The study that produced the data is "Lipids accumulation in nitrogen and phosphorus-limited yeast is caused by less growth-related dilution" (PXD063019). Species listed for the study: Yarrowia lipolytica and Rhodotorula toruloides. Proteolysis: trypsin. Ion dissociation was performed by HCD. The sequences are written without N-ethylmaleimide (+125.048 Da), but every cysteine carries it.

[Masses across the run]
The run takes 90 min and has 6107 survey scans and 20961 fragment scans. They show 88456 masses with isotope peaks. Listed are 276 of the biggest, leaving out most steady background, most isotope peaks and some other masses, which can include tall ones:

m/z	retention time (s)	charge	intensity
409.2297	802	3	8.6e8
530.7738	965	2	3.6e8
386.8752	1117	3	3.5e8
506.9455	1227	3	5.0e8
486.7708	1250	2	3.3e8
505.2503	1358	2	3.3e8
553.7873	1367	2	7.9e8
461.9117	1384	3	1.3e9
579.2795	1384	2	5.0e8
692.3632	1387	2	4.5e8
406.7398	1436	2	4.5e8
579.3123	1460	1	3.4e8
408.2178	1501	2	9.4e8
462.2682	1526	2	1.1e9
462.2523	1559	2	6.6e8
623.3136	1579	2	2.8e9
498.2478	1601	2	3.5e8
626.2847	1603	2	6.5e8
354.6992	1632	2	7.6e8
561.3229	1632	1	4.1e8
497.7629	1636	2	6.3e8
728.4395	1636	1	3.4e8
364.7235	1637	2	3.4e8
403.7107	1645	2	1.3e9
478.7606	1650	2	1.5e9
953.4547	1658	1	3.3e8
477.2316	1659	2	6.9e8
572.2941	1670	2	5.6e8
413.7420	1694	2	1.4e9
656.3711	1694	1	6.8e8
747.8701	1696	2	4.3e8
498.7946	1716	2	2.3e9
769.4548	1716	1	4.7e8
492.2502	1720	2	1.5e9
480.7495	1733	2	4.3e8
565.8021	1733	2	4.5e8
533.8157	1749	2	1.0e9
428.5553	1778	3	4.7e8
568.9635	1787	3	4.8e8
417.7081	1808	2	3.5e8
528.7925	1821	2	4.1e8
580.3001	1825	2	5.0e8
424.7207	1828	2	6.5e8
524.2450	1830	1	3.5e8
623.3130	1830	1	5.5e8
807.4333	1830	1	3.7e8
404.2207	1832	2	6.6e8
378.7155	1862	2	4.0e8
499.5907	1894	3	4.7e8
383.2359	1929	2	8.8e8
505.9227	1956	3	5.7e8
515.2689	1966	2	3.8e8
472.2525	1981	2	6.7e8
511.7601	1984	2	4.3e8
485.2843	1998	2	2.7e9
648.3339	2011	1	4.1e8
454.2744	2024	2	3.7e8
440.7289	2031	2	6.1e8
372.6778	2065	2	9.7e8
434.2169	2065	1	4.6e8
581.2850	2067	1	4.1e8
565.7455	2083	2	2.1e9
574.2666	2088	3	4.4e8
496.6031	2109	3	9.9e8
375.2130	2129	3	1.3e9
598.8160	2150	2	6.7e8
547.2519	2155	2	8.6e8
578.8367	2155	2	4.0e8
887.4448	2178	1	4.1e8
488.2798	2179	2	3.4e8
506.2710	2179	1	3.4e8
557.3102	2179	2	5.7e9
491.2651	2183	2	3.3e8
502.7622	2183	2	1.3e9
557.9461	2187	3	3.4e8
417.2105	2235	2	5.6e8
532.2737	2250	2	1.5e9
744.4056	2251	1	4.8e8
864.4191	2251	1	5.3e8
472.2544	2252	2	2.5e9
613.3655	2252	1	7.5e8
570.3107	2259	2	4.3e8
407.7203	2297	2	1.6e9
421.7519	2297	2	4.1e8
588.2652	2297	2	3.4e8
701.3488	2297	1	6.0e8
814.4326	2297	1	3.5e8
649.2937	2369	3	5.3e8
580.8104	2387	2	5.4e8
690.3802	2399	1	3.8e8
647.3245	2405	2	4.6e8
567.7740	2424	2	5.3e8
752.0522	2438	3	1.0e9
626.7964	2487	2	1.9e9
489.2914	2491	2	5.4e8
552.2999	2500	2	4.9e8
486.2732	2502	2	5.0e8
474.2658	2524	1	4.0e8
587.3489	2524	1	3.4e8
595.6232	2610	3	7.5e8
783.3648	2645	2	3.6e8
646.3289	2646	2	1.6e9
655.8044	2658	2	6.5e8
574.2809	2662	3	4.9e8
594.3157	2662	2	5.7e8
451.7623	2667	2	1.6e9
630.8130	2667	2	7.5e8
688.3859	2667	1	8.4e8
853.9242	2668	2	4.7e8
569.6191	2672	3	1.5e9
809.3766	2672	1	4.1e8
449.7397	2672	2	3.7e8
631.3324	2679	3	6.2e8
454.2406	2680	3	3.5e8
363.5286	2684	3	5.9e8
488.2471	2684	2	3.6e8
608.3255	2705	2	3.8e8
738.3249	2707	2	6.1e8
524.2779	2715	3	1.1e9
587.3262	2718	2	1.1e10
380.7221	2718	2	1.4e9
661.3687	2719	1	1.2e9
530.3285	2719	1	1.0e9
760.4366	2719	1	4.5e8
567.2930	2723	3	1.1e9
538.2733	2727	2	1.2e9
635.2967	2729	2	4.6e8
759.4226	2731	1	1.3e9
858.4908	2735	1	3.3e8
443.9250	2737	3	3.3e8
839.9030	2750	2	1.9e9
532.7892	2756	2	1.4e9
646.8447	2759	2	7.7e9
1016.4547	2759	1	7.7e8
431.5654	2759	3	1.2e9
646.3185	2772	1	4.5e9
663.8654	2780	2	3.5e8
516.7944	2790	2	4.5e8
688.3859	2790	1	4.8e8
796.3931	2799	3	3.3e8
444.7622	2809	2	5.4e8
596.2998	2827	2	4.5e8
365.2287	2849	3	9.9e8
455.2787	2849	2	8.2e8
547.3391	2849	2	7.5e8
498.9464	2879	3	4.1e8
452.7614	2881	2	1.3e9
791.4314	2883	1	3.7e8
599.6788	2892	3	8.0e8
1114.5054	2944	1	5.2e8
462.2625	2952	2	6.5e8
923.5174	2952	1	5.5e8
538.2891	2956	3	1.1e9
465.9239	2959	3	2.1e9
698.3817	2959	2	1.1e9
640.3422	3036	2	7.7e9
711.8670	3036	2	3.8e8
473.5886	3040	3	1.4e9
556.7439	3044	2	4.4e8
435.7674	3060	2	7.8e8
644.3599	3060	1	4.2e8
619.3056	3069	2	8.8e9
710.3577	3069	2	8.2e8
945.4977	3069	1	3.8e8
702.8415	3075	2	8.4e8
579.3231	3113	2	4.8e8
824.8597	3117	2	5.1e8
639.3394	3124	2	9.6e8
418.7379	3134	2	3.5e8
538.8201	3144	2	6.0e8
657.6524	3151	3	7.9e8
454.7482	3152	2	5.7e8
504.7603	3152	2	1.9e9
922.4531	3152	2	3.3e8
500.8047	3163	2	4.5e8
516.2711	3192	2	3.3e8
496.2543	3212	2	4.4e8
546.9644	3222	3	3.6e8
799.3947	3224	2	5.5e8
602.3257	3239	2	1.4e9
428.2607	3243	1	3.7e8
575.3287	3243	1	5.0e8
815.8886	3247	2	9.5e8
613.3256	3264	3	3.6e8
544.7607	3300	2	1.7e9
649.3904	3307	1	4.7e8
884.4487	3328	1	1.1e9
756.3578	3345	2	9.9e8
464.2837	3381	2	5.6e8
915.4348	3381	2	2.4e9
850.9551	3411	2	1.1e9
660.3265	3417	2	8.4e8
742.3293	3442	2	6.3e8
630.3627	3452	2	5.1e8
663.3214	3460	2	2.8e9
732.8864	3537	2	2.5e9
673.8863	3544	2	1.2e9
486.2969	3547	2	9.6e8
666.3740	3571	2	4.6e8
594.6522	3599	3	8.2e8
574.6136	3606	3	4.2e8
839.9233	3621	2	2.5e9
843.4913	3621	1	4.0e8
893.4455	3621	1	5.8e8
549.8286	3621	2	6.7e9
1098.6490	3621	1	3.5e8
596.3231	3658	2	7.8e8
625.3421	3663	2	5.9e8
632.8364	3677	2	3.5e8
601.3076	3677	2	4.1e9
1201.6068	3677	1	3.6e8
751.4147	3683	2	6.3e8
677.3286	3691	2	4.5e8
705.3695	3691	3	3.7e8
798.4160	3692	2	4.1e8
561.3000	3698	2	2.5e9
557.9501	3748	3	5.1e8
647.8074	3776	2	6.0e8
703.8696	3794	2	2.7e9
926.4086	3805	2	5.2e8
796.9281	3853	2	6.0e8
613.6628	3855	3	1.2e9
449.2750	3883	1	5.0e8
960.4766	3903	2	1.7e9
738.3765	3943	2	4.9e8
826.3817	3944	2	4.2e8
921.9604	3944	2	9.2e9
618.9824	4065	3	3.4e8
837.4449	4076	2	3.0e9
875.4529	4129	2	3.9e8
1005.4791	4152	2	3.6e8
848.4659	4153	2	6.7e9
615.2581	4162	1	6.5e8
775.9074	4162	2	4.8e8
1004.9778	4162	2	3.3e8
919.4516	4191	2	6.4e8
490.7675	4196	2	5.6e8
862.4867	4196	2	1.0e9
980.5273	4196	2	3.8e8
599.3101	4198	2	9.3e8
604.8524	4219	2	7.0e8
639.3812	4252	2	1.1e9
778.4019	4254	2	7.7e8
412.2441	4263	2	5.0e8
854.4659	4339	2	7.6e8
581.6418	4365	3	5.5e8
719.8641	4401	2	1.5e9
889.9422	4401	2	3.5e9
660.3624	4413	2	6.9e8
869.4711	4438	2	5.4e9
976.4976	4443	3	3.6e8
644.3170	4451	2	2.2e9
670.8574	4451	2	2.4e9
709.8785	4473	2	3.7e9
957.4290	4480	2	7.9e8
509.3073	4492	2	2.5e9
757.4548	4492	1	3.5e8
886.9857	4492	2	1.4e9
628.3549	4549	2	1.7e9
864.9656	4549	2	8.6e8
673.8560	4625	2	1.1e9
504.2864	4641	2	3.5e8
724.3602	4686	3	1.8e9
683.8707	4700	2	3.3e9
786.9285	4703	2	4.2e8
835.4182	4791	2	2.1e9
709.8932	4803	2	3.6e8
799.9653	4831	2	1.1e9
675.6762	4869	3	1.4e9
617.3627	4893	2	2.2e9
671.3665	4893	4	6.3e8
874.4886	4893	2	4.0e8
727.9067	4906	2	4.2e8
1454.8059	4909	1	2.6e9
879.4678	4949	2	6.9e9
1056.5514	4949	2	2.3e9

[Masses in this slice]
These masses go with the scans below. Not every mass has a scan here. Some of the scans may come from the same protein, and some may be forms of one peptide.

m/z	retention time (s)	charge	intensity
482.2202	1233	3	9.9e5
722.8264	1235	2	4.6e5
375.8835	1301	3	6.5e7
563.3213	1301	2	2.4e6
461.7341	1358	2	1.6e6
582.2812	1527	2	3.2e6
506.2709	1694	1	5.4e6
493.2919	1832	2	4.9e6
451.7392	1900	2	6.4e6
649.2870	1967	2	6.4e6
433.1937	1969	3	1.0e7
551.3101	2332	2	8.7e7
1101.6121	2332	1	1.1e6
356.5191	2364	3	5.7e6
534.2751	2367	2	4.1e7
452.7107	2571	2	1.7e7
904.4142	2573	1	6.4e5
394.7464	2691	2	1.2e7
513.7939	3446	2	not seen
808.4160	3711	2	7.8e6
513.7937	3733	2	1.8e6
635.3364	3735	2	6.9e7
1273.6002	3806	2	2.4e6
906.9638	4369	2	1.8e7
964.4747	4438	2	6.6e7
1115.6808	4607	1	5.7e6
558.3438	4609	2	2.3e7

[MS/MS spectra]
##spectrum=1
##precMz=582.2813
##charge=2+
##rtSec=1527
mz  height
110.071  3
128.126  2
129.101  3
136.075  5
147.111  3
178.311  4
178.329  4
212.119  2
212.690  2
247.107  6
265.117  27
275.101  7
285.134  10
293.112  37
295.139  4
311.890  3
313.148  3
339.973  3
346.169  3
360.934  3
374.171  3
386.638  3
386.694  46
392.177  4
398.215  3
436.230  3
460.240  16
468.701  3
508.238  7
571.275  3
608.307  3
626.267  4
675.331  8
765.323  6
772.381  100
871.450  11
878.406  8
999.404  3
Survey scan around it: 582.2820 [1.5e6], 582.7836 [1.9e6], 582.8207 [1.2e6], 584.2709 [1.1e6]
Leading candidate: EYVPSQPSEK
How sure: 99%
Other candidates: none close
Source protein: BY PROTMAP: gi|342319490|gb|EGU11438.1| Serine/arginine repetitive matrix protein 1 [Rhodotorula glutinis ATCC 204091] (FGENESH: predicted gene_13.133, A0A0K3CP24)
Peaks accounted for:
- y(1)-18, 129.101
- immonium Y, 136.075
- y(1), 147.111
- a(2), 265.117
- b(2)-18, 275.101
- b(2), 293.112
- internal-PSQ-18, 295.139
- internal-PSQ, 313.148
- b(3)-18, 374.171
- y(7)^2+, 386.694
- b(3), 392.177
- y(8)^2+, 436.230
- y(4), 460.240
- y(5)-17, 571.275
- y(6), 675.331
- y(7), 772.381
- y(8), 871.450

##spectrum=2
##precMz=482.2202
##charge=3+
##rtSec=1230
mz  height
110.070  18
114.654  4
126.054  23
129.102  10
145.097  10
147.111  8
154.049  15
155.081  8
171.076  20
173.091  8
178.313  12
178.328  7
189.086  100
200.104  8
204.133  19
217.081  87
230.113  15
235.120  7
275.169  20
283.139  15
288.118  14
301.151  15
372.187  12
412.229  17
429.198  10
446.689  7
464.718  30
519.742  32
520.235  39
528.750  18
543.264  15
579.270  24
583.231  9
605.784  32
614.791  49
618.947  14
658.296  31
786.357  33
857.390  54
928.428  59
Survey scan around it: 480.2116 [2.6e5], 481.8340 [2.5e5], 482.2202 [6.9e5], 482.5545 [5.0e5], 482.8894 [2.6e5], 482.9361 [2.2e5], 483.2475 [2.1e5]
Leading candidate: SEATQAAQDMHAGK
How sure: 99%
Other candidates: none close
Source protein: BY PROTMAP: gi|342320884|gb|EGU12822.1| NADP-dependent alcohol dehydrogenase [Rhodotorula glutinis ATCC 204091] (FGENESH: predicted gene_5.169, A0A0K3CCX8)
Peaks accounted for:
- immonium H, 110.070
- y(1)-18, 129.102
- internal-AT-28, 145.097
- y(1), 147.111
- internal-AT-18, 155.081
- internal-AT, 173.091
- a(2), 189.086
- internal-QA, 200.104
- y(2), 204.133
- b(2), 217.081
- internal-TQ, 230.113
- y(3), 275.169
- internal-ATQ-18, 283.139
- b(3), 288.118
- internal-ATQ, 301.151
- internal-ATQA, 372.187
- y(4), 412.229
- y(8)^2+, 429.198
- y(9)^2+, 464.718
- y(10)-18^2+, 519.742
- y(10)-17^2+, 520.235
- y(10)^2+, 528.750
- y(5), 543.264
- y(11)^2+, 579.270
- y(12)-18^2+, 605.784
- y(12)^2+, 614.791
- y(6), 658.296
- y(7), 786.357
- y(8), 857.390
- y(9), 928.428

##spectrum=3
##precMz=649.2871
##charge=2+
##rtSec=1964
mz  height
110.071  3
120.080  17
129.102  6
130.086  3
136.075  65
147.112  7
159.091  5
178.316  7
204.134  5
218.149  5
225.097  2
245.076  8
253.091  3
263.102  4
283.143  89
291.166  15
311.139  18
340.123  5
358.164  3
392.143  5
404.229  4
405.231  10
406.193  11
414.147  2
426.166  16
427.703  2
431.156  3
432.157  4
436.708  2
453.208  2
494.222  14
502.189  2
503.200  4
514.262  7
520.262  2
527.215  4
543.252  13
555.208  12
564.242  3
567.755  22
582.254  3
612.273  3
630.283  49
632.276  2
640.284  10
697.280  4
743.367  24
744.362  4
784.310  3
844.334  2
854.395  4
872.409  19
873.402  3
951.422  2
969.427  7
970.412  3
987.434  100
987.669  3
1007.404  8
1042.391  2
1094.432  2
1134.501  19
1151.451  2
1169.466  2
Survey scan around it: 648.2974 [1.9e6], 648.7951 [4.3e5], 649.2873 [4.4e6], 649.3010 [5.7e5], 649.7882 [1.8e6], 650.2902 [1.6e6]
Leading candidate: YFDEISHDSGK
How sure: 99%
Other candidates: none close
Source protein: RHTO0S10e04896g1_1 (RHTO0S_10e04896g, A0A061B6S8)
Peaks accounted for:
- immonium H, 110.071
- immonium F, 120.080
- y(1)-18, 129.102
- y(1)-17, 130.086
- immonium Y, 136.075
- y(1), 147.112
- y(2), 204.134
- internal-SH, 225.097
- internal-DE, 245.076
- internal-HD, 253.091
- internal-FD, 263.102
- a(2), 283.143
- y(3), 291.166
- b(2), 311.139
- internal-SHD, 340.123
- internal-FDE, 392.143
- y(4), 406.193
- b(3), 426.166
- y(8)-18^2+, 427.703
- y(8)^2+, 436.708
- internal-ISHD, 453.208
- y(9)^2+, 494.222
- a(4), 527.215
- y(5), 543.252
- b(4), 555.208
- y(10)^2+, 567.755
- y(6)-18, 612.273
- y(6), 630.283
- precursor-18^2+, 640.284
- y(7), 743.367
- y(8)-18, 854.395
- y(8), 872.409
- y(9)-18, 969.427
- y(9)-17, 970.412
- y(9), 987.434
- b(8), 1007.404
- b(9), 1094.432
- y(10), 1134.501

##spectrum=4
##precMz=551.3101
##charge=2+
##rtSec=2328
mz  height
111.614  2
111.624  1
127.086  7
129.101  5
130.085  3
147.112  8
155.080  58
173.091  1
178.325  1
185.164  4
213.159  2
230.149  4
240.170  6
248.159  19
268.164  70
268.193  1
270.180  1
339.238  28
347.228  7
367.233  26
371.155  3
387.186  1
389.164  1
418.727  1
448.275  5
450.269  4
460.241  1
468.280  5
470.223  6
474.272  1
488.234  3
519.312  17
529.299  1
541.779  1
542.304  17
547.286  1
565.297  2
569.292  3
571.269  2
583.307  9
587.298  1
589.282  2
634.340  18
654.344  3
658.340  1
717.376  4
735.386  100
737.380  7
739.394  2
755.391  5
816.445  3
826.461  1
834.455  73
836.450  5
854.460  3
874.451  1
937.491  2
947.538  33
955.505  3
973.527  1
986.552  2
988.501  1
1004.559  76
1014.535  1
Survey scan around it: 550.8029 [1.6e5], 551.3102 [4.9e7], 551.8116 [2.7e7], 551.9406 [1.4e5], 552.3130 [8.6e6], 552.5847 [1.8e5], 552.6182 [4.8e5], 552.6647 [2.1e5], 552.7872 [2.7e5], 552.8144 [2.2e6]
Leading candidate: PGLVTDATVTK
How sure: 99%
Other candidates: none close
Source protein: U3 snoRNP-associated protein Rrp5 (AAT19DRAFT_14371, A0A2T0ABG3)
Peaks accounted for:
- a(2), 127.086
- y(1)-18, 129.101
- y(1)-17, 130.085
- y(1), 147.112
- b(2), 155.080
- internal-AT, 173.091
- internal-LV-28, 185.164
- internal-LV, 213.159
- y(2)-18, 230.149
- a(3), 240.170
- y(2), 248.159
- b(3), 268.164
- internal-GLV, 270.180
- a(4), 339.238
- y(3), 347.228
- b(4), 367.233
- internal-VTDA, 387.186
- internal-TDAT, 389.164
- y(4), 448.275
- b(5)-18, 450.269
- b(5), 468.280
- y(9)^2+, 474.272
- y(5), 519.312
- precursor-18^2+, 542.304
- b(6)-18, 565.297
- b(6), 583.307
- y(6), 634.340
- b(7), 654.344
- y(7)-18, 717.376
- y(7), 735.386
- b(8)-18, 737.380
- b(8), 755.391
- y(8)-18, 816.445
- a(9), 826.461
- y(8), 834.455
- b(9)-18, 836.450
- b(9), 854.460
- b(10)-18, 937.491
- y(9), 947.538
- b(10), 955.505
- y(10)-18, 986.552
- y(10), 1004.559

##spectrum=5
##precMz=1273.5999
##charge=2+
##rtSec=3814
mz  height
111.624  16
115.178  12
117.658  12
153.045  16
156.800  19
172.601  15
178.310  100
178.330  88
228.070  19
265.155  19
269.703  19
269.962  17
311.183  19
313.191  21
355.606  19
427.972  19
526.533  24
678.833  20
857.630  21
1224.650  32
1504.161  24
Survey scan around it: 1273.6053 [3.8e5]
Leading candidate: unassigned

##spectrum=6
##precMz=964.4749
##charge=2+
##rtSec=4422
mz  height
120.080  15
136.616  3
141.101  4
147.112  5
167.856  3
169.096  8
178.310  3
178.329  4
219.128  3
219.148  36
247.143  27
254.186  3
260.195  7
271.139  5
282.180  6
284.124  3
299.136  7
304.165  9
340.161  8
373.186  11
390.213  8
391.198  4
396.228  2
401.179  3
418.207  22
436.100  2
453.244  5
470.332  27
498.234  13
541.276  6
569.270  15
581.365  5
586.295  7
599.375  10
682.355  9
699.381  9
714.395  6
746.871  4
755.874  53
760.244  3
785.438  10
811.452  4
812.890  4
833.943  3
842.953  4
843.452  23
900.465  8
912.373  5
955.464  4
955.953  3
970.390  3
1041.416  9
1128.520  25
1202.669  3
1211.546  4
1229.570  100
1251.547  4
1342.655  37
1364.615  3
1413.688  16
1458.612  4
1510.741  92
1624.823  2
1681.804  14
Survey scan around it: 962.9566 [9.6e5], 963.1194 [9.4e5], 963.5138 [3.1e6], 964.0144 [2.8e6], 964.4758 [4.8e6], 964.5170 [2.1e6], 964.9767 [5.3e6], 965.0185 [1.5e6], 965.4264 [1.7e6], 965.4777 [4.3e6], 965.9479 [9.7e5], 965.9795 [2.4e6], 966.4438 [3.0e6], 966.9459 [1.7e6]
Leading candidate: FVGNPAITCDADEPILK
How sure: 99%
Other candidates: none close
Source protein: BY PROTMAP: gi|472584730|gb|EMS22316.1| ribonucleoside-diphosphate reductase subunit M2 [Rhodosporidium toruloides NP11] gi|647399163|emb|CDR43674.1| RHTO0S08e04280g1_1 [Rhodosporidium toruloides] (FGENESH: predicted gene_5.431, A0A0K3CET0)
Peaks accounted for:
- immonium F, 120.080
- internal-PA-28, 141.101
- y(1), 147.112
- internal-PA, 169.096
- a(2), 219.148
- b(2), 247.143
- y(2), 260.195
- internal-VGN, 271.139
- internal-PAI, 282.180
- b(3), 304.165
- internal-GNPA, 340.161
- a(4), 390.213
- b(4)-17, 401.179
- b(4), 418.207
- y(4), 470.332
- b(5)-17, 498.234
- b(6)-17, 569.270
- y(5)-18, 581.365
- b(6), 586.295
- y(5), 599.375
- b(7)-17, 682.355
- b(7), 699.381
- y(6), 714.395
- y(13)-18^2+, 746.871
- y(13)^2+, 755.874
- y(7), 785.438
- y(14)^2+, 812.890
- y(8), 900.465
- precursor-18^2+, 955.464
- precursor-17^2+, 955.953
- y(9), 1128.520
- y(10), 1229.570
- y(11), 1342.655
- y(12), 1413.688
- b(13), 1458.612
- y(13), 1510.741
- y(15), 1681.804

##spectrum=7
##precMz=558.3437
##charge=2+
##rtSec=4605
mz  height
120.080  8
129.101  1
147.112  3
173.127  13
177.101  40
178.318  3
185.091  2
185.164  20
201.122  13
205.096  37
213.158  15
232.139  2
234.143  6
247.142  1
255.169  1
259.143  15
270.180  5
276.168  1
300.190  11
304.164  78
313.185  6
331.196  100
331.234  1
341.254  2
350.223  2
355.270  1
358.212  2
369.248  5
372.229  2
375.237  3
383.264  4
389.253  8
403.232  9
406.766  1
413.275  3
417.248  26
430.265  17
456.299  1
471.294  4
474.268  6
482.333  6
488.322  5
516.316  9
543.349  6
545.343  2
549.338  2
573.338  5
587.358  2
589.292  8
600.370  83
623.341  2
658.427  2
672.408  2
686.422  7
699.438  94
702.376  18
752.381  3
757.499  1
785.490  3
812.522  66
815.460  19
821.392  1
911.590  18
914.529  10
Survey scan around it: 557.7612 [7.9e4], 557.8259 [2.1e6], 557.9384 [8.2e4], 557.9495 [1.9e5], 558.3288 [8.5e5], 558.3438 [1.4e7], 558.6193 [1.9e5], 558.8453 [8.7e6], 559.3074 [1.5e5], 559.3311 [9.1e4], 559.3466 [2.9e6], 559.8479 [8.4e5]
Leading candidate: GFVIVGLVPSK
How sure: 99%
Other candidates: none close
Source protein: U3 snoRNP-associated protein Rrp5 (AAT19DRAFT_14371, A0A2T0ABG3)
Peaks accounted for:
- immonium F, 120.080
- y(1)-18, 129.101
- y(1), 147.112
- a(2), 177.101
- internal-PS, 185.091
- internal-VI-28, 185.164
- b(2), 205.096
- internal-VI, 213.158
- y(2), 234.143
- internal-FV, 247.142
- internal-IVG, 270.180
- a(3), 276.168
- b(3), 304.164
- y(3)-18, 313.185
- y(3), 331.196
- y(7)^2+, 350.223
- internal-VIVG, 369.248
- internal-IVGL, 383.264
- a(4), 389.253
- y(8)^2+, 406.766
- b(4), 417.248
- y(4), 430.265
- y(9)^2+, 456.299
- a(5), 488.322
- b(5), 516.316
- y(5), 543.349
- a(6), 545.343
- precursor-18^2+, 549.338
- b(6), 573.338
- y(6), 600.370
- a(7), 658.427
- b(7), 686.422
- y(7), 699.438
- a(8), 757.499
- b(8), 785.490
- y(8), 812.522
- y(9), 911.590
Probable second peptide in the scan: SLVLLDEIGR [z=2] - b(2) 201.122, y(2) 232.139, b(3) 300.190, b(4) 413.275, y(4) 474.268, y(5) 589.292, y(6) 702.376, y(7) 815.460, y(8) 914.529

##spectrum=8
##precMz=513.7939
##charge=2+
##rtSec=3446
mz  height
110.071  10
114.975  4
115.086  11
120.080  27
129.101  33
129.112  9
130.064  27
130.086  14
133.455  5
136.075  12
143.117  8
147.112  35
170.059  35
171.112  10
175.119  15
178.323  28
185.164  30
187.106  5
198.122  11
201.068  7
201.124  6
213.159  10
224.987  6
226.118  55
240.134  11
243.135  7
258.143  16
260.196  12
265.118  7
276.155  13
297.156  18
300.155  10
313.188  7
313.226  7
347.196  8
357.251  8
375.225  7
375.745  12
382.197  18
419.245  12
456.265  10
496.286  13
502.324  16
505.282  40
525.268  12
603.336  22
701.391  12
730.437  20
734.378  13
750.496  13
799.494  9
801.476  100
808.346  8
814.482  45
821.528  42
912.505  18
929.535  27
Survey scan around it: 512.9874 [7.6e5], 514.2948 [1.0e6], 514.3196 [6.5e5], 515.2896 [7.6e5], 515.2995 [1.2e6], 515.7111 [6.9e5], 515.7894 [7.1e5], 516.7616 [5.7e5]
Leading candidate: PQALDLLEK
How sure: 99%
Other candidates: none close
Source protein: BY PROTMAP: gi|563287610|gb|EGU11446.2| Mitogen-activated protein kinase HOG1 [Rhodotorula glutinis ATCC 204091] (FGENESH: predicted gene_13.145, A0A0K3CLC8)
Peaks accounted for:
- y(1)-18, 129.101
- y(1)-17, 130.086
- y(1), 147.112
- a(2), 198.122
- b(2), 226.118
- internal-LE, 243.135
- y(2)-18, 258.143
- y(2), 276.155
- b(3), 297.156
- internal-ALD, 300.155
- internal-QAL, 313.188
- y(8)-18^2+, 456.265
- y(4), 502.324
- precursor-17^2+, 505.282
- b(5), 525.268
- y(6), 730.437
- y(7), 801.476
- y(8)-17, 912.505
- y(8), 929.535

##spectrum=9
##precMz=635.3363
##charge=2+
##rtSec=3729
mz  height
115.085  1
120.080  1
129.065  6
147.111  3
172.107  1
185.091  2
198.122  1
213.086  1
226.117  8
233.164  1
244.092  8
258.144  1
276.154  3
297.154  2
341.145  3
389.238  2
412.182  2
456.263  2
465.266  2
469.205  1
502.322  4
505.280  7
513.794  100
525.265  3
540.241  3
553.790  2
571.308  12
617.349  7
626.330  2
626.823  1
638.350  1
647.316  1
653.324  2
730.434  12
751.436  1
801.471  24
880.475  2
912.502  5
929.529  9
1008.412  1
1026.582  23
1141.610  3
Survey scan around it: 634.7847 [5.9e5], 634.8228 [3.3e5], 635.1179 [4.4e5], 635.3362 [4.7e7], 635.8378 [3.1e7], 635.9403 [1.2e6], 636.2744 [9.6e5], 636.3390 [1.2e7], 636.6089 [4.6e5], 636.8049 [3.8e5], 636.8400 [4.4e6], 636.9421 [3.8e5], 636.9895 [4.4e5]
Against scan 8, the neutral mass is about 243.08 Da heavier. Shared peaks include scan 8's y(1), y(2), y(4), y(6), y(7) and y(8). Shifted by that mass: that scan's b(2) to 469.205 (b(5) here), b(3) to 540.241 (b(6) here).
Leading candidate: GADPQALDLLEK
How sure: 99%
Other candidates: none close
Source protein: BY PROTMAP: gi|563287610|gb|EGU11446.2| Mitogen-activated protein kinase HOG1 [Rhodotorula glutinis ATCC 204091] (FGENESH: predicted gene_13.145, A0A0K3CLC8)
Peaks accounted for:
- b(2), 129.065
- y(1), 147.111
- internal-DP-28, 185.091
- internal-PQ-28, 198.122
- internal-DP, 213.086
- internal-PQ, 226.117
- b(3), 244.092
- y(2)-18, 258.144
- y(2), 276.154
- internal-PQA, 297.154
- b(4), 341.145
- y(3), 389.238
- internal-ADPQ, 412.182
- y(8)-18^2+, 456.263
- y(8)^2+, 465.266
- b(5), 469.205
- y(4), 502.322
- y(9)-17^2+, 505.280
- y(9)^2+, 513.794
- internal-PQALD, 525.265
- b(6), 540.241
- y(10)^2+, 571.308
- y(5), 617.349
- precursor-18^2+, 626.330
- precursor-17^2+, 626.823
- internal-PQALDL, 638.350
- b(7), 653.324
- y(6), 730.434
- y(7), 801.471
- y(8)-17, 912.502
- y(8), 929.529
- y(9), 1026.582
- y(10), 1141.610

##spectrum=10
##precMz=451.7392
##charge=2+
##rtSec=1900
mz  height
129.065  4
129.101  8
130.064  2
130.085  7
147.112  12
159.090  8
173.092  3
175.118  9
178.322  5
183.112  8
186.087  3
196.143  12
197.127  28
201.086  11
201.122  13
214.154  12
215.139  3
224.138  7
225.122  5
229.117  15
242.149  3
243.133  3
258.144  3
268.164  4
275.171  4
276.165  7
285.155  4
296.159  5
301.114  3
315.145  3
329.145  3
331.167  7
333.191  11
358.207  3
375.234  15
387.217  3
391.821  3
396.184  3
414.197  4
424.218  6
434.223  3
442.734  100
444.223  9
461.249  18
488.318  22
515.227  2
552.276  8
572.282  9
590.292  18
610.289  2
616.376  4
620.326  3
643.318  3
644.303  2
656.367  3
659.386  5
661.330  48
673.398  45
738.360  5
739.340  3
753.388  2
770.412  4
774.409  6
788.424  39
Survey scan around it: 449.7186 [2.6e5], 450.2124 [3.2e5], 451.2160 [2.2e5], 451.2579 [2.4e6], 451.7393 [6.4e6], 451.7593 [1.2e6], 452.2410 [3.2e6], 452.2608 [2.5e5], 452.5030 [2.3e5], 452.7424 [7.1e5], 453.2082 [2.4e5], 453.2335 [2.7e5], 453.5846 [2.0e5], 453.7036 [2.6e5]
Leading candidate: QLAEQWK
How sure: 65%
Other candidates: QLAEWQK (25%)
More than one peptide fits the precursor and some of the fragments.
Peaks accounted for (top candidate):
- y(1)-18, 129.101
- y(1)-17, 130.085
- y(1), 147.112
- immonium W, 159.090
- internal-AE-28, 173.092
- internal-AE, 201.086
- a(2), 214.154
- b(2)-18, 224.138
- b(2)-17, 225.122
- b(2), 242.149
- b(3)-17, 296.159
- internal-QW, 315.145
- internal-AEQ, 329.145
- y(5)^2+, 331.167
- y(2), 333.191
- b(4)-18, 424.218
- precursor-18^2+, 442.734
- y(3)-17, 444.223
- y(3), 461.249
- internal-AEQW, 515.227
- b(5)-18, 552.276
- y(4)-18, 572.282
- y(4), 590.292
- y(5)-18, 643.318
- y(5)-17, 644.303
- y(5), 661.330
- b(6)-18, 738.360
- b(6)-17, 739.340
- y(6), 774.409

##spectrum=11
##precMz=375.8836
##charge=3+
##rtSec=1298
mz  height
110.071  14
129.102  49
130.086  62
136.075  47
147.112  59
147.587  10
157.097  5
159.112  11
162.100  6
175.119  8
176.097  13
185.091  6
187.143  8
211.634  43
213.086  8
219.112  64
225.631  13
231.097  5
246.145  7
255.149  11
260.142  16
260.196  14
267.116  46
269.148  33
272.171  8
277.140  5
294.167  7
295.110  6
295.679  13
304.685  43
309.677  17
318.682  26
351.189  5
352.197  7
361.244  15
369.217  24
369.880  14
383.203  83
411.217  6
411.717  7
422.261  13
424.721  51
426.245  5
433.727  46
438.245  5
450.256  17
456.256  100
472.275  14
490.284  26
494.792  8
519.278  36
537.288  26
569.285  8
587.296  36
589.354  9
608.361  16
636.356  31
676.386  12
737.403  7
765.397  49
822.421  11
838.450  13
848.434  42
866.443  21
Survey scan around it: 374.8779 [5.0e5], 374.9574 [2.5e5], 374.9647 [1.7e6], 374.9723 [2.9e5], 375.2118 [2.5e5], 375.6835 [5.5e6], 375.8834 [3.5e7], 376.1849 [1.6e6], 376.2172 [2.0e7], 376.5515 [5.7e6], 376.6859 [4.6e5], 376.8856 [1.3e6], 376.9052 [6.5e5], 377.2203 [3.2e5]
Leading candidate: HRGVSVETLK
How sure: 99%
Other candidates: none close
Source protein: U3 snoRNP-associated protein Rrp5 (AAT19DRAFT_14371, A0A2T0ABG3)
Peaks accounted for:
- immonium H, 110.071
- y(1)-18, 129.102
- y(1)-17, 130.086
- y(1), 147.112
- b(2)^2+, 147.587
- internal-GV, 157.097
- b(3)^2+, 176.097
- internal-ET-18, 213.086
- b(4)^2+, 225.631
- internal-ET, 231.097
- b(5)-18^2+, 260.142
- y(2), 260.196
- b(5)^2+, 269.148
- b(2)-17, 277.140
- b(2), 294.167
- b(6)-18^2+, 309.677
- b(6)^2+, 318.682
- b(3), 351.189
- y(3), 361.244
- precursor-18^3+, 369.880
- b(7)^2+, 383.203
- a(4), 422.261
- b(8)-18^2+, 424.721
- b(8)^2+, 433.727
- b(4), 450.256
- y(4)-18, 472.275
- y(4), 490.284
- y(9)^2+, 494.792
- b(5)-18, 519.278
- b(5), 537.288
- y(5), 589.354
- a(6), 608.361
- b(6), 636.356
- y(6), 676.386
- a(7), 737.403
- b(7), 765.397
- a(8), 838.450
- b(8)-18, 848.434
- b(8), 866.443

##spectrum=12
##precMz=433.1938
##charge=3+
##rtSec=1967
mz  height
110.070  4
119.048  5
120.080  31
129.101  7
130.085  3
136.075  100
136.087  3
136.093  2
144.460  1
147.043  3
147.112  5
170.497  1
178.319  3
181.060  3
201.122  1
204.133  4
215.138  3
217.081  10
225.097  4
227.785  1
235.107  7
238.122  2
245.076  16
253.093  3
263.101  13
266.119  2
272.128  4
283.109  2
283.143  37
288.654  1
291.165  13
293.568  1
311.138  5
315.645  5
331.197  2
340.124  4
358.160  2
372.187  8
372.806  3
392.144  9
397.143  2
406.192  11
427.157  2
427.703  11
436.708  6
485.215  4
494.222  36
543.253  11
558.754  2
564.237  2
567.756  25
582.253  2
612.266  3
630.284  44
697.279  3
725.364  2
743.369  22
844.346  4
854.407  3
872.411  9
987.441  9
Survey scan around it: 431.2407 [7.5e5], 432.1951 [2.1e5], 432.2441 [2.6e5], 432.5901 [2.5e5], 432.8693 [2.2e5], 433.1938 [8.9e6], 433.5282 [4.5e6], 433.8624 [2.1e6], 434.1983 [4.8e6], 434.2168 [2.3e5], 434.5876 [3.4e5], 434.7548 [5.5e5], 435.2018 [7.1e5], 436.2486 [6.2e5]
The same neutral mass as scan 3, in a different charge state and at about the same time. The peaks in common include scan 3's y(5), y(6), y(7), y(8), y(8)^2+, y(9), y(9)^2+ and y(10)^2+.
Leading candidate: YFDEISHDSGK
How sure: 99%
Other candidates: none close
Source protein: RHTO0S10e04896g1_1 (RHTO0S_10e04896g, A0A061B6S8)
Peaks accounted for:
- immonium H, 110.070
- immonium F, 120.080
- y(1)-18, 129.101
- y(1)-17, 130.085
- immonium Y, 136.075
- y(1), 147.112
- internal-IS, 201.122
- y(2), 204.133
- internal-DE-28, 217.081
- internal-SH, 225.097
- internal-FD-28, 235.107
- internal-DE, 245.076
- internal-HD, 253.093
- internal-FD, 263.101
- y(5)^2+, 272.128
- a(2), 283.143
- y(3), 291.165
- b(2), 311.138
- y(6)^2+, 315.645
- internal-SHD, 340.124
- internal-DEI, 358.160
- y(7)^2+, 372.187
- internal-FDE, 392.144
- internal-HDSG, 397.143
- y(4), 406.192
- internal-SHDS, 427.157
- y(8)-18^2+, 427.703
- y(8)^2+, 436.708
- y(9)-18^2+, 485.215
- y(9)^2+, 494.222
- y(5), 543.253
- y(10)-18^2+, 558.754
- y(10)^2+, 567.756
- y(6)-18, 612.266
- y(6), 630.284
- y(7)-18, 725.364
- y(7), 743.369
- y(8)-18, 854.407
- y(8), 872.411
- y(9), 987.441

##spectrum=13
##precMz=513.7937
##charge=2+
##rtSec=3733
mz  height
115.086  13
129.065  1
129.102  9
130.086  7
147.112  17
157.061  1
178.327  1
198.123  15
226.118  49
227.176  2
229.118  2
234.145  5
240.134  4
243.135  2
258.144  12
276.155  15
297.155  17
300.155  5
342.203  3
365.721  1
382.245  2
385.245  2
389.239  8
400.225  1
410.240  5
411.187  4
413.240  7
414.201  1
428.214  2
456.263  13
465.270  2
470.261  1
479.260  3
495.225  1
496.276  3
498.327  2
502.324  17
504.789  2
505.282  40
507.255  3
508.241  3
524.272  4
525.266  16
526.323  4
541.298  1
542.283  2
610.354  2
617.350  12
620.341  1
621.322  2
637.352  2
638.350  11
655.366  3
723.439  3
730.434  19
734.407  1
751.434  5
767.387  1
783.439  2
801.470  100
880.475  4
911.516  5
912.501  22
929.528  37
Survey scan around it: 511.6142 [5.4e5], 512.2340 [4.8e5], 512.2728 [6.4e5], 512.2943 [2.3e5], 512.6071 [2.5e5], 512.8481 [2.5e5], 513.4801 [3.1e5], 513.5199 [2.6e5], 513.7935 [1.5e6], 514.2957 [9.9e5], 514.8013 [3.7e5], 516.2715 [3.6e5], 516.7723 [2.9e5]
Same precursor as scan 8, but 5 min later. Recurring here: that scan's b(3), b(5), y(1), y(2), y(4), y(6), y(7) and y(8).
Leading candidate: PQALDLLEK
How sure: 99%
Other candidates: none close
Source protein: BY PROTMAP: gi|563287610|gb|EGU11446.2| Mitogen-activated protein kinase HOG1 [Rhodotorula glutinis ATCC 204091] (FGENESH: predicted gene_13.145, A0A0K3CLC8)
Peaks accounted for:
- y(1)-18, 129.102
- y(1)-17, 130.086
- y(1), 147.112
- a(2), 198.123
- b(2), 226.118
- internal-LL, 227.176
- internal-LD, 229.118
- internal-LE, 243.135
- y(2)-18, 258.144
- y(2), 276.155
- b(3), 297.155
- internal-ALD, 300.155
- internal-LDL, 342.203
- y(6)^2+, 365.721
- a(4), 382.245
- y(3), 389.239
- b(4), 410.240
- internal-ALDL, 413.240
- internal-QALD, 428.214
- y(8)-18^2+, 456.263
- y(8)^2+, 465.270
- y(4), 502.324
- precursor-18^2+, 504.789
- precursor-17^2+, 505.282
- b(5)-18, 507.255
- b(5)-17, 508.241
- b(5), 525.266
- a(6), 610.354
- y(5), 617.350
- b(6)-18, 620.341
- b(6)-17, 621.322
- b(6), 638.350
- a(7), 723.439
- y(6), 730.434
- b(7)-17, 734.407
- b(7), 751.434
- y(7), 801.470
- b(8), 880.475
- y(8)-18, 911.516
- y(8)-17, 912.501
- y(8), 929.528

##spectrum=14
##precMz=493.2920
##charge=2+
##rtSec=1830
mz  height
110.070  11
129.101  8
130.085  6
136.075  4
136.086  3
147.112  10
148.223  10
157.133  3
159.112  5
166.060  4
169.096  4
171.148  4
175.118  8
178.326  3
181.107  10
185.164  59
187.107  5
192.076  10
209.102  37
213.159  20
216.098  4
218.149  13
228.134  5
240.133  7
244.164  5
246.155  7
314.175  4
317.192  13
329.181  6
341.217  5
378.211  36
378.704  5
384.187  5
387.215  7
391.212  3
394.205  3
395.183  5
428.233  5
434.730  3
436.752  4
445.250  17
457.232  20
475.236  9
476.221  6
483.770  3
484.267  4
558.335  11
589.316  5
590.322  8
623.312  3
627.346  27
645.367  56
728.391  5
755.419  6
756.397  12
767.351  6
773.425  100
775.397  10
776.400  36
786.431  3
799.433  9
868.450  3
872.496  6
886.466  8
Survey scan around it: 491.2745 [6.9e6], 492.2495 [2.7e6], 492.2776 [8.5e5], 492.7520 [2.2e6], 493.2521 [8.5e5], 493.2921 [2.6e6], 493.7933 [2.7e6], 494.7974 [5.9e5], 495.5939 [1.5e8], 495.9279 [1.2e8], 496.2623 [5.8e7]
Leading candidate: LVQSLQAAR
How sure: 99%
Other candidates: none close
Source protein: RHTO0S10e04896g1_1 (RHTO0S_10e04896g, A0A061B6S8)
Peaks accounted for:
- y(1), 175.118
- a(2), 185.164
- b(2), 213.159
- internal-QS, 216.098
- internal-VQ, 228.134
- y(2), 246.155
- y(3), 317.192
- internal-QSL, 329.181
- b(3), 341.217
- y(7)-18^2+, 378.211
- y(7)-17^2+, 378.704
- y(7)^2+, 387.215
- y(8)^2+, 436.752
- y(4), 445.250
- y(5), 558.335
- y(6), 645.367
- y(7)-18, 755.419
- y(7)-17, 756.397
- y(7), 773.425
- y(8), 872.496

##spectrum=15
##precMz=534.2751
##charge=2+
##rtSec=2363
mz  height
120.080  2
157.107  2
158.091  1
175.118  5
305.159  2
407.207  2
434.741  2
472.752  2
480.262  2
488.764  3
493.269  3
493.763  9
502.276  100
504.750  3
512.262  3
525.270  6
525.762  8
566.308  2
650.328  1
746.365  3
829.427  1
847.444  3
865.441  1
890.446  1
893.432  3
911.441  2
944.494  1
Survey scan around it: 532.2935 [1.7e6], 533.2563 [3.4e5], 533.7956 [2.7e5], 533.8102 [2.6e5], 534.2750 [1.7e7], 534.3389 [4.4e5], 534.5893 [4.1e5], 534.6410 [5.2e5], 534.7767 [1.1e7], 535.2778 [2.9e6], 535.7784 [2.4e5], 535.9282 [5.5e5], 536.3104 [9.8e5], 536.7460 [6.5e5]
Leading candidate: RPM[+15.9949]TPFFR
How sure: 99%
Other candidates: none close
Source protein: BY PROTMAP: gi|342320884|gb|EGU12822.1| NADP-dependent alcohol dehydrogenase [Rhodotorula glutinis ATCC 204091] (FGENESH: predicted gene_5.169, A0A0K3CCX8)
Peaks accounted for:
- immonium F, 120.080
- y(1)-18, 157.107
- y(1)-17, 158.091
- y(1), 175.118
- y(2)-17, 305.159
- precursor-64^2+, 502.276
- precursor-18^2+, 525.270
- precursor-17^2+, 525.762
- y(4), 566.308
- y(5)-17, 650.328
- b(6), 746.365
- y(7)-64, 847.444
- a(7), 865.441
- b(7), 893.432
- y(7), 911.441

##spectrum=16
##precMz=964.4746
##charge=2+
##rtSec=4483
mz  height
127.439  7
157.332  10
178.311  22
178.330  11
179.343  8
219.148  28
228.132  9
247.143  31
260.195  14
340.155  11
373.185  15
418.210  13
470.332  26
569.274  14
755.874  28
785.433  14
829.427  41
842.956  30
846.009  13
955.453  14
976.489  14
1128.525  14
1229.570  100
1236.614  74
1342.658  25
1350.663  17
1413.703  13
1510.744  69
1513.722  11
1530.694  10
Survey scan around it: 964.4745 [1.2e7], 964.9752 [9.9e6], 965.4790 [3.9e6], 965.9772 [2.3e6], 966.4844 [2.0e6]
The same precursor as scan 6. Shared peaks include scan 6's y(4), y(7), y(9), y(10), y(11), y(12), y(13) and y(13)^2+.
Leading candidate: FVGNPAITCDADEPILK
How sure: 99%
Other candidates: none close
Source protein: BY PROTMAP: gi|472584730|gb|EMS22316.1| ribonucleoside-diphosphate reductase subunit M2 [Rhodosporidium toruloides NP11] gi|647399163|emb|CDR43674.1| RHTO0S08e04280g1_1 [Rhodosporidium toruloides] (FGENESH: predicted gene_5.431, A0A0K3CET0)
Peaks accounted for:
- a(2), 219.148
- b(2), 247.143
- y(2), 260.195
- b(4), 418.210
- y(4), 470.332
- b(6)-17, 569.274
- y(13)^2+, 755.874
- y(7), 785.433
- precursor-18^2+, 955.453
- y(9), 1128.525
- y(10), 1229.570
- y(11), 1342.658
- y(12), 1413.703
- y(13), 1510.744

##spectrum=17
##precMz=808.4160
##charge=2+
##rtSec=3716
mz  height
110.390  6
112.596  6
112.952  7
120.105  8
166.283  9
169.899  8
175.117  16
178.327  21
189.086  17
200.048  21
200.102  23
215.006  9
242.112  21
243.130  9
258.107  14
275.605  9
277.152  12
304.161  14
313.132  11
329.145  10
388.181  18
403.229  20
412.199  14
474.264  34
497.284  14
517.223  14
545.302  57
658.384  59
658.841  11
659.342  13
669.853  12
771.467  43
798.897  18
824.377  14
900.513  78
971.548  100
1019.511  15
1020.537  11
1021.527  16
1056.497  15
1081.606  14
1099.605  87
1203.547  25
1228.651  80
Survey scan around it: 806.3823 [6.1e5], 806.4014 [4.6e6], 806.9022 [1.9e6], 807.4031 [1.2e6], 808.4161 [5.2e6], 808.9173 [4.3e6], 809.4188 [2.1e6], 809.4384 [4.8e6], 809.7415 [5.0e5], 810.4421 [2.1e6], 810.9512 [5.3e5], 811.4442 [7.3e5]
Leading candidate: TSAQEQAELLAAVER
How sure: 99%
Other candidates: none close
Source protein: BY PROTMAP: gi|342319490|gb|EGU11438.1| Serine/arginine repetitive matrix protein 1 [Rhodotorula glutinis ATCC 204091] (FGENESH: predicted gene_13.133, A0A0K3CP24)
Peaks accounted for:
- y(1), 175.117
- b(2), 189.086
- internal-AQ, 200.102
- b(3)-18, 242.112
- internal-QE, 258.107
- y(2), 304.161
- internal-AQE, 329.145
- b(4), 388.181
- y(3), 403.229
- y(4), 474.264
- b(5), 517.223
- y(5), 545.302
- y(6), 658.384
- y(12)-18^2+, 669.853
- y(7), 771.467
- y(8), 900.513
- y(9), 971.548
- y(10)-18, 1081.606
- y(10), 1099.605
- y(11), 1228.651

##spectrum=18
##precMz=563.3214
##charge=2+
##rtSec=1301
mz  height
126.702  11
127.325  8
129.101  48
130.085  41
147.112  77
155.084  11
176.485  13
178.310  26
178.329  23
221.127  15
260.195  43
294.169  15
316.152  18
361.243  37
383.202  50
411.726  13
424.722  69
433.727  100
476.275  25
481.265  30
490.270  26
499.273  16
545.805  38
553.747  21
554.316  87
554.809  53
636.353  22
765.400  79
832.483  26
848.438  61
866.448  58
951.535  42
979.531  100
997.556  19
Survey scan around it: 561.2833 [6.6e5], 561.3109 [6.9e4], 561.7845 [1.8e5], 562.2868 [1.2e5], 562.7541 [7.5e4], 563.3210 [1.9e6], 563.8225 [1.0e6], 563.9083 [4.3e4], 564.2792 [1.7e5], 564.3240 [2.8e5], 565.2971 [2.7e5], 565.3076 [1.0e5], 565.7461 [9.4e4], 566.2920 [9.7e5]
The same neutral mass as scan 11, at another charge and at about the same time. Recurring here: that scan's b(6), b(7), b(7)^2+, b(8), b(8)^2+, y(1), y(2) and y(3).
Leading candidate: HRGVSVETLK
How sure: 98%
Other candidates: none close
Source protein: U3 snoRNP-associated protein Rrp5 (AAT19DRAFT_14371, A0A2T0ABG3)
Peaks accounted for:
- y(1)-18, 129.101
- y(1)-17, 130.085
- y(1), 147.112
- y(2), 260.195
- b(2), 294.169
- internal-SVE, 316.152
- y(3), 361.243
- b(7)^2+, 383.202
- b(8)-18^2+, 424.722
- b(8)^2+, 433.727
- b(9)-18^2+, 481.265
- b(9)^2+, 490.270
- precursor-18^2+, 554.316
- precursor-17^2+, 554.809
- b(6), 636.353
- b(7), 765.400
- y(8), 832.483
- b(8)-18, 848.438
- b(8), 866.448
- a(9), 951.535
- b(9), 979.531

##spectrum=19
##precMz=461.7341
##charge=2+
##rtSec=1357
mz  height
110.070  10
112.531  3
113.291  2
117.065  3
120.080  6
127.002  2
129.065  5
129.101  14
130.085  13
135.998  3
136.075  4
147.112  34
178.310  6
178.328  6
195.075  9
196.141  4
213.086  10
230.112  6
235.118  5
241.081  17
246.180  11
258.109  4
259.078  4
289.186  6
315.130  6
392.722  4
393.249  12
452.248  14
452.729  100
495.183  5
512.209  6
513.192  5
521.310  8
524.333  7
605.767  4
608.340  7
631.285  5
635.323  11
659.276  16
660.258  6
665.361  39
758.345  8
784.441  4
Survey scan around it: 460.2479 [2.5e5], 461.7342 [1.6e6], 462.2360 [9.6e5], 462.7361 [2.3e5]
Leading candidate: QEGSQFVK
How sure: 99%
Other candidates: none close
Source protein: RHTO0S10e04896g1_1 (RHTO0S_10e04896g, A0A061B6S8)
Peaks accounted for:
- immonium F, 120.080
- y(1)-18, 129.101
- y(1)-17, 130.085
- y(1), 147.112
- a(2), 230.112
- b(2)-17, 241.081
- y(2), 246.180
- b(2), 258.109
- b(3), 315.130
- y(3), 393.249
- precursor-18^2+, 452.729
- b(5)-18, 512.209
- b(5)-17, 513.192
- y(4), 521.310
- y(5), 608.340
- b(6)-18, 659.276
- b(6)-17, 660.258
- y(6), 665.361
- b(7)-18, 758.345

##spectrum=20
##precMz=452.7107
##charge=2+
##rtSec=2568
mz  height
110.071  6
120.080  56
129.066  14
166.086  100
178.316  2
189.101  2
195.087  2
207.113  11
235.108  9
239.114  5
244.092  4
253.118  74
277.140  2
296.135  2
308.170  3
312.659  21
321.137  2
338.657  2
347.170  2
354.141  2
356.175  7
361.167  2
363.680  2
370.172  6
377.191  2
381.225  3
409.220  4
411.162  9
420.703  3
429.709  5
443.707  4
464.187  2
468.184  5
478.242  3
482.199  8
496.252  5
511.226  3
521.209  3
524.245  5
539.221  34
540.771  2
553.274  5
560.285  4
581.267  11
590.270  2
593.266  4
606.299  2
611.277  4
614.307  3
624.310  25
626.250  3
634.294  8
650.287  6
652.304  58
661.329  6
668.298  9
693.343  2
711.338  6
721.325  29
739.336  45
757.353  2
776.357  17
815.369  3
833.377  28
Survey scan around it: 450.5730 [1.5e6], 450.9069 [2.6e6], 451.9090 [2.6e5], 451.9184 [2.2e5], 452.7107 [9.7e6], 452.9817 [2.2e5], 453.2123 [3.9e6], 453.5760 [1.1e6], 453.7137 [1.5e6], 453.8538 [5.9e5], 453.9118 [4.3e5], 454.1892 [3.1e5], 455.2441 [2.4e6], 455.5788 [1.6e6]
Leading candidate: AGDTHGISF
How sure: 99%
Other candidates: none close
Source protein: Putative acyl-CoA dehydrogenase (FGENESH: predicted gene_3.214, A0A0K3CB97)
Peaks accounted for:
- immonium H, 110.071
- immonium F, 120.080
- b(2), 129.066
- y(1), 166.086
- internal-HG, 195.087
- y(2)-18, 235.108
- internal-TH, 239.114
- b(3), 244.092
- y(2), 253.118
- internal-THG, 296.135
- internal-HGI, 308.170
- internal-DTH, 354.141
- b(8)-18^2+, 361.167
- b(8)^2+, 370.172
- internal-THGI, 409.220
- internal-GDTH, 411.162
- precursor-18^2+, 443.707
- b(5)-18, 464.187
- b(5), 482.199
- a(6), 511.226
- b(6)-18, 521.209
- b(6), 539.221
- y(5), 560.285
- a(7), 624.310
- b(7)-18, 634.294
- b(7), 652.304
- y(6), 661.329
- a(8), 711.338
- b(8)-18, 721.325
- b(8), 739.336
- y(7), 776.357
- y(8)-18, 815.369
- y(8), 833.377

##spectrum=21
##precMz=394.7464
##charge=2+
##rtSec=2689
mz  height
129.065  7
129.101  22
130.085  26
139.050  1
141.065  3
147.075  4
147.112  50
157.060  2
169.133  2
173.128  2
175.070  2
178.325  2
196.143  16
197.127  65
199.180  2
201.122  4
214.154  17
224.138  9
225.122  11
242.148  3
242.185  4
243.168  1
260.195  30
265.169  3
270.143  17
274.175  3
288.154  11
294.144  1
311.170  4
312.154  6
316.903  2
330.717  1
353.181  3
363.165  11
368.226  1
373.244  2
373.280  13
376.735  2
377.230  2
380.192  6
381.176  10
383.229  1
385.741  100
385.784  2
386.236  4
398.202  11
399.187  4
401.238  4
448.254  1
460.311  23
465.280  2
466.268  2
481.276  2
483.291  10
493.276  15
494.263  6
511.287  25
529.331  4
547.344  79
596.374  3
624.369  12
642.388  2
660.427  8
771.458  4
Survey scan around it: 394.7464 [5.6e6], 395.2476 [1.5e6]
Leading candidate: QLSSLLK
How sure: 85%
Other candidates: QLSSILK (10%)
These differ only by I and L, which have the same mass.
Source protein: GPI ethanolamine phosphate transferase 1 (FGENESH: predicted gene_9.457, A0A0K3CLC2)
Peaks accounted for (top candidate):
- y(1)-18, 129.101
- y(1)-17, 130.085
- internal-SS-28, 147.075
- y(1), 147.112
- internal-SS-18, 157.060
- internal-LS-28, 173.128
- internal-SS, 175.070
- internal-LS, 201.122
- a(2), 214.154
- b(2)-18, 224.138
- b(2)-17, 225.122
- b(2), 242.148
- y(2)-18, 242.185
- y(2)-17, 243.168
- y(2), 260.195
- y(5)-18^2+, 265.169
- internal-LSS-18, 270.143
- y(5)^2+, 274.175
- internal-LSS, 288.154
- b(3)-18, 311.170
- b(3)-17, 312.154
- y(6)^2+, 330.717
- y(3), 373.280
- precursor-18^2+, 385.741
- precursor-17^2+, 386.236
- b(4)-18, 398.202
- b(4)-17, 399.187
- internal-LSSL, 401.238
- y(4), 460.311
- b(5)-18, 511.287
- y(5)-18, 529.331
- y(5), 547.344
- b(6)-18, 624.369
- y(6), 660.427

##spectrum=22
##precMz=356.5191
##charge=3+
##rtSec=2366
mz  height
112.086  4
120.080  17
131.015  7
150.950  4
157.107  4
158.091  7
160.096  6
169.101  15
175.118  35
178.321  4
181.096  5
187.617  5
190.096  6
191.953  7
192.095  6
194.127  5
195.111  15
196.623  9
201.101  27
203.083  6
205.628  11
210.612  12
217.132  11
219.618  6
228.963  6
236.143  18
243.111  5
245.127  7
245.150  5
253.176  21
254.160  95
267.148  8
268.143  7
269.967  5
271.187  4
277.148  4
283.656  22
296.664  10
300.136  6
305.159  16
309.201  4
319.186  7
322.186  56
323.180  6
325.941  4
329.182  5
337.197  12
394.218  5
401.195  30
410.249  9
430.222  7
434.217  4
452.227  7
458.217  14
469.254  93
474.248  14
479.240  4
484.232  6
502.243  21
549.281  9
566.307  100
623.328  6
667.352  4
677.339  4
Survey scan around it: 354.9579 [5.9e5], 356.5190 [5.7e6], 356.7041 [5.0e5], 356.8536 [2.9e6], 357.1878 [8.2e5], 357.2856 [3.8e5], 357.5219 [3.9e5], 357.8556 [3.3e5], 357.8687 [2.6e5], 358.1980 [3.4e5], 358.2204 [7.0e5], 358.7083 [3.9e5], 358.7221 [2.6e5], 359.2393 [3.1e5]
Leading candidate: RPM[+15.9949]TPFFR
How sure: 99%
Other candidates: none close
Source protein: BY PROTMAP: gi|342320884|gb|EGU12822.1| NADP-dependent alcohol dehydrogenase [Rhodotorula glutinis ATCC 204091] (FGENESH: predicted gene_5.169, A0A0K3CCX8)
Peaks accounted for:
- immonium R-17, 112.086
- immonium F, 120.080
- y(1)-18, 157.107
- y(1)-17, 158.091
- y(1), 175.118
- b(3)-18^2+, 192.095
- b(3)^2+, 201.101
- internal-PF-28, 217.132
- b(4)-17^2+, 243.111
- internal-PF, 245.127
- b(2), 254.160
- y(4)^2+, 283.656
- y(2)-17, 305.159
- y(2), 322.186
- b(3)-64, 337.197
- b(3), 401.195
- y(3)-17, 452.227
- y(3), 469.254
- a(4), 474.248
- b(4)-18, 484.232
- b(4), 502.243
- y(4)-17, 549.281
- y(4), 566.307
- y(5), 667.352

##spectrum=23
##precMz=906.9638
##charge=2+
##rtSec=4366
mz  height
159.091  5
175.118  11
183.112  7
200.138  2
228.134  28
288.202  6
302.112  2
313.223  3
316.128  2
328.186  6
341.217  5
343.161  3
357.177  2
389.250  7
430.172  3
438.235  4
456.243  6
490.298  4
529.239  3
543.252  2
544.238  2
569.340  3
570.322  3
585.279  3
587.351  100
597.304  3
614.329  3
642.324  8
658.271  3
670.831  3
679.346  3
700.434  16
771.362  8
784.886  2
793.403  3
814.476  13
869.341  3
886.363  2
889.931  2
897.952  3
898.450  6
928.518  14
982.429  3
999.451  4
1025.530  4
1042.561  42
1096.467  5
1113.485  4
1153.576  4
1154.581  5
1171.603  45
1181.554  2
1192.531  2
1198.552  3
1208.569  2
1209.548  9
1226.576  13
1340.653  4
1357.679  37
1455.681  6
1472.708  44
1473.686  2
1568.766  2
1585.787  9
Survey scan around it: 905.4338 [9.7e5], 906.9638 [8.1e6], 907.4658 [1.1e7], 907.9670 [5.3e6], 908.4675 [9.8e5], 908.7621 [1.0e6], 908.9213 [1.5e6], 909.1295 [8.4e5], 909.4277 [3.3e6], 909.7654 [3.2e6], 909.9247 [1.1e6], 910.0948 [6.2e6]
Leading candidate: GAVLDWENNNLPTTLR
How sure: 99%
Other candidates: none close
Source protein: RHTO0S28e00254g1_1 (RHTO0S_28e00254g, A0A061BHT3)
Peaks accounted for:
- immonium W, 159.091
- y(1), 175.118
- a(3), 200.138
- b(3), 228.134
- y(2), 288.202
- internal-DW, 302.112
- a(4), 313.223
- internal-WE, 316.128
- internal-VLD, 328.186
- b(4), 341.217
- y(3), 389.250
- internal-WEN, 430.172
- b(5)-18, 438.235
- b(5), 456.243
- y(4), 490.298
- internal-LDWE, 544.238
- y(5)-18, 569.340
- y(5)-17, 570.322
- y(5), 587.351
- a(6), 614.329
- b(6), 642.324
- y(11)-17^2+, 670.831
- y(11)^2+, 679.346
- y(6), 700.434
- b(7), 771.362
- y(13)-17^2+, 784.886
- y(13)^2+, 793.403
- y(7), 814.476
- precursor-18^2+, 897.952
- precursor-17^2+, 898.450
- y(8), 928.518
- b(9)-17, 982.429
- b(9), 999.451
- y(9)-17, 1025.530
- y(9), 1042.561
- b(10)-17, 1096.467
- b(10), 1113.485
- y(10)-17, 1154.581
- y(10), 1171.603
- b(11)-18, 1208.569
- b(11)-17, 1209.548
- b(11), 1226.576
- y(11)-17, 1340.653
- y(11), 1357.679
- y(12)-17, 1455.681
- y(12), 1472.708
- y(13)-17, 1568.766
- y(13), 1585.787

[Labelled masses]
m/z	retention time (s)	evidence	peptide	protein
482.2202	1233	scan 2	SEATQAAQDMHAGK	BY PROTMAP: gi|342320884|gb|EGU12822.1| NADP-dependent alcohol dehydrogenase [Rhodotorula glutinis ATCC 204091] (A0A0K3CCX8)
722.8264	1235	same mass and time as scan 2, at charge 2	SEATQAAQDMHAGK	BY PROTMAP: gi|342320884|gb|EGU12822.1| NADP-dependent alcohol dehydrogenase [Rhodotorula glutinis ATCC 204091] (A0A0K3CCX8)
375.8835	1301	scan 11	HRGVSVETLK	U3 snoRNP-associated protein Rrp5 (A0A2T0ABG3)
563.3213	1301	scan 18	HRGVSVETLK	U3 snoRNP-associated protein Rrp5 (A0A2T0ABG3)
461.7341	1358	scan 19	QEGSQFVK	RHTO0S10e04896g1_1 (A0A061B6S8)
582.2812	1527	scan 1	EYVPSQPSEK	BY PROTMAP: gi|342319490|gb|EGU11438.1| Serine/arginine repetitive matrix protein 1 [Rhodotorula glutinis ATCC 204091] (A0A0K3CP24)
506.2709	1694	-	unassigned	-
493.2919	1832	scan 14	LVQSLQAAR	RHTO0S10e04896g1_1 (A0A061B6S8)
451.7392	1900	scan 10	QLAEQWK (uncertain)	-
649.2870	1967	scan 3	YFDEISHDSGK	RHTO0S10e04896g1_1 (A0A061B6S8)
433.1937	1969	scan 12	YFDEISHDSGK	RHTO0S10e04896g1_1 (A0A061B6S8)
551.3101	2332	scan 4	PGLVTDATVTK	U3 snoRNP-associated protein Rrp5 (A0A2T0ABG3)
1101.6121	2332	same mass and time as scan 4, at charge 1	PGLVTDATVTK	U3 snoRNP-associated protein Rrp5 (A0A2T0ABG3)
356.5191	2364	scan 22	RPM[+15.9949]TPFFR	BY PROTMAP: gi|342320884|gb|EGU12822.1| NADP-dependent alcohol dehydrogenase [Rhodotorula glutinis ATCC 204091] (A0A0K3CCX8)
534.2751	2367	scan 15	RPM[+15.9949]TPFFR	BY PROTMAP: gi|342320884|gb|EGU12822.1| NADP-dependent alcohol dehydrogenase [Rhodotorula glutinis ATCC 204091] (A0A0K3CCX8)
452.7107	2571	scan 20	AGDTHGISF	Putative acyl-CoA dehydrogenase (A0A0K3CB97)
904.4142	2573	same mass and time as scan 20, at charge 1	AGDTHGISF	Putative acyl-CoA dehydrogenase (A0A0K3CB97)
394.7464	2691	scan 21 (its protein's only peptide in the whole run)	QLSSLLK	GPI ethanolamine phosphate transferase 1 (A0A0K3CLC2) (rests on one peptide)
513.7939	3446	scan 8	PQALDLLEK	BY PROTMAP: gi|563287610|gb|EGU11446.2| Mitogen-activated protein kinase HOG1 [Rhodotorula glutinis ATCC 204091] (A0A0K3CLC8)
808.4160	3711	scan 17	TSAQEQAELLAAVER	BY PROTMAP: gi|342319490|gb|EGU11438.1| Serine/arginine repetitive matrix protein 1 [Rhodotorula glutinis ATCC 204091] (A0A0K3CP24)
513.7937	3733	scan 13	PQALDLLEK	BY PROTMAP: gi|563287610|gb|EGU11446.2| Mitogen-activated protein kinase HOG1 [Rhodotorula glutinis ATCC 204091] (A0A0K3CLC8)
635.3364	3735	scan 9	GADPQALDLLEK	BY PROTMAP: gi|563287610|gb|EGU11446.2| Mitogen-activated protein kinase HOG1 [Rhodotorula glutinis ATCC 204091] (A0A0K3CLC8)
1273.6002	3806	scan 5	unassigned	-
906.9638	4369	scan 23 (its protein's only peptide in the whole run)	GAVLDWENNNLPTTLR	RHTO0S28e00254g1_1 (A0A061BHT3) (rests on one peptide)
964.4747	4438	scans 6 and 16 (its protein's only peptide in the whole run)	FVGNPAITCDADEPILK	BY PROTMAP: gi|472584730|gb|EMS22316.1| ribonucleoside-diphosphate reductase subunit M2 [Rhodosporidium toruloides NP11] gi|647399163|emb|CDR43674.1| RHTO0S08e04280g1_1 [Rhodosporidium toruloides] (A0A0K3CET0) (rests on one peptide)
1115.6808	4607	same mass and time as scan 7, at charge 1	GFVIVGLVPSK	U3 snoRNP-associated protein Rrp5 (A0A2T0ABG3)
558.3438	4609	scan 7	GFVIVGLVPSK	U3 snoRNP-associated protein Rrp5 (A0A2T0ABG3)

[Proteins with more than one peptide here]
- Scans 1 and 17: 2 peptides of BY PROTMAP: gi|342319490|gb|EGU11438.1| Serine/arginine repetitive matrix protein 1 [Rhodotorula glutinis ATCC 204091] (FGENESH: predicted gene_13.133, A0A0K3CP24). These scans cover residues 459-473 and 635-644 of its 696 residues.
- Scans 2, 15 and 22: 2 peptides of BY PROTMAP: gi|342320884|gb|EGU12822.1| NADP-dependent alcohol dehydrogenase [Rhodotorula glutinis ATCC 204091] (FGENESH: predicted gene_5.169, A0A0K3CCX8). These scans cover residues 215-222 and 568-581 of its 590 residues.
- Scans 3, 12, 14 and 19: 3 peptides of RHTO0S10e04896g1_1 (RHTO0S_10e04896g, A0A061B6S8). These scans cover residues 18-26, 288-298 and 413-420 of its 458 residues.
- Scans 4, 7, 11 and 18: 3 peptides of U3 snoRNP-associated protein Rrp5 (AAT19DRAFT_14371, A0A2T0ABG3). These scans cover residues 656-666, 785-794 and 816-826 of its 1560 residues.
- Scans 8, 9 and 13: 2 peptides of BY PROTMAP: gi|563287610|gb|EGU11446.2| Mitogen-activated protein kinase HOG1 [Rhodotorula glutinis ATCC 204091] (FGENESH: predicted gene_13.145, A0A0K3CLC8). These scans cover residues 701-712 of its 791 residues.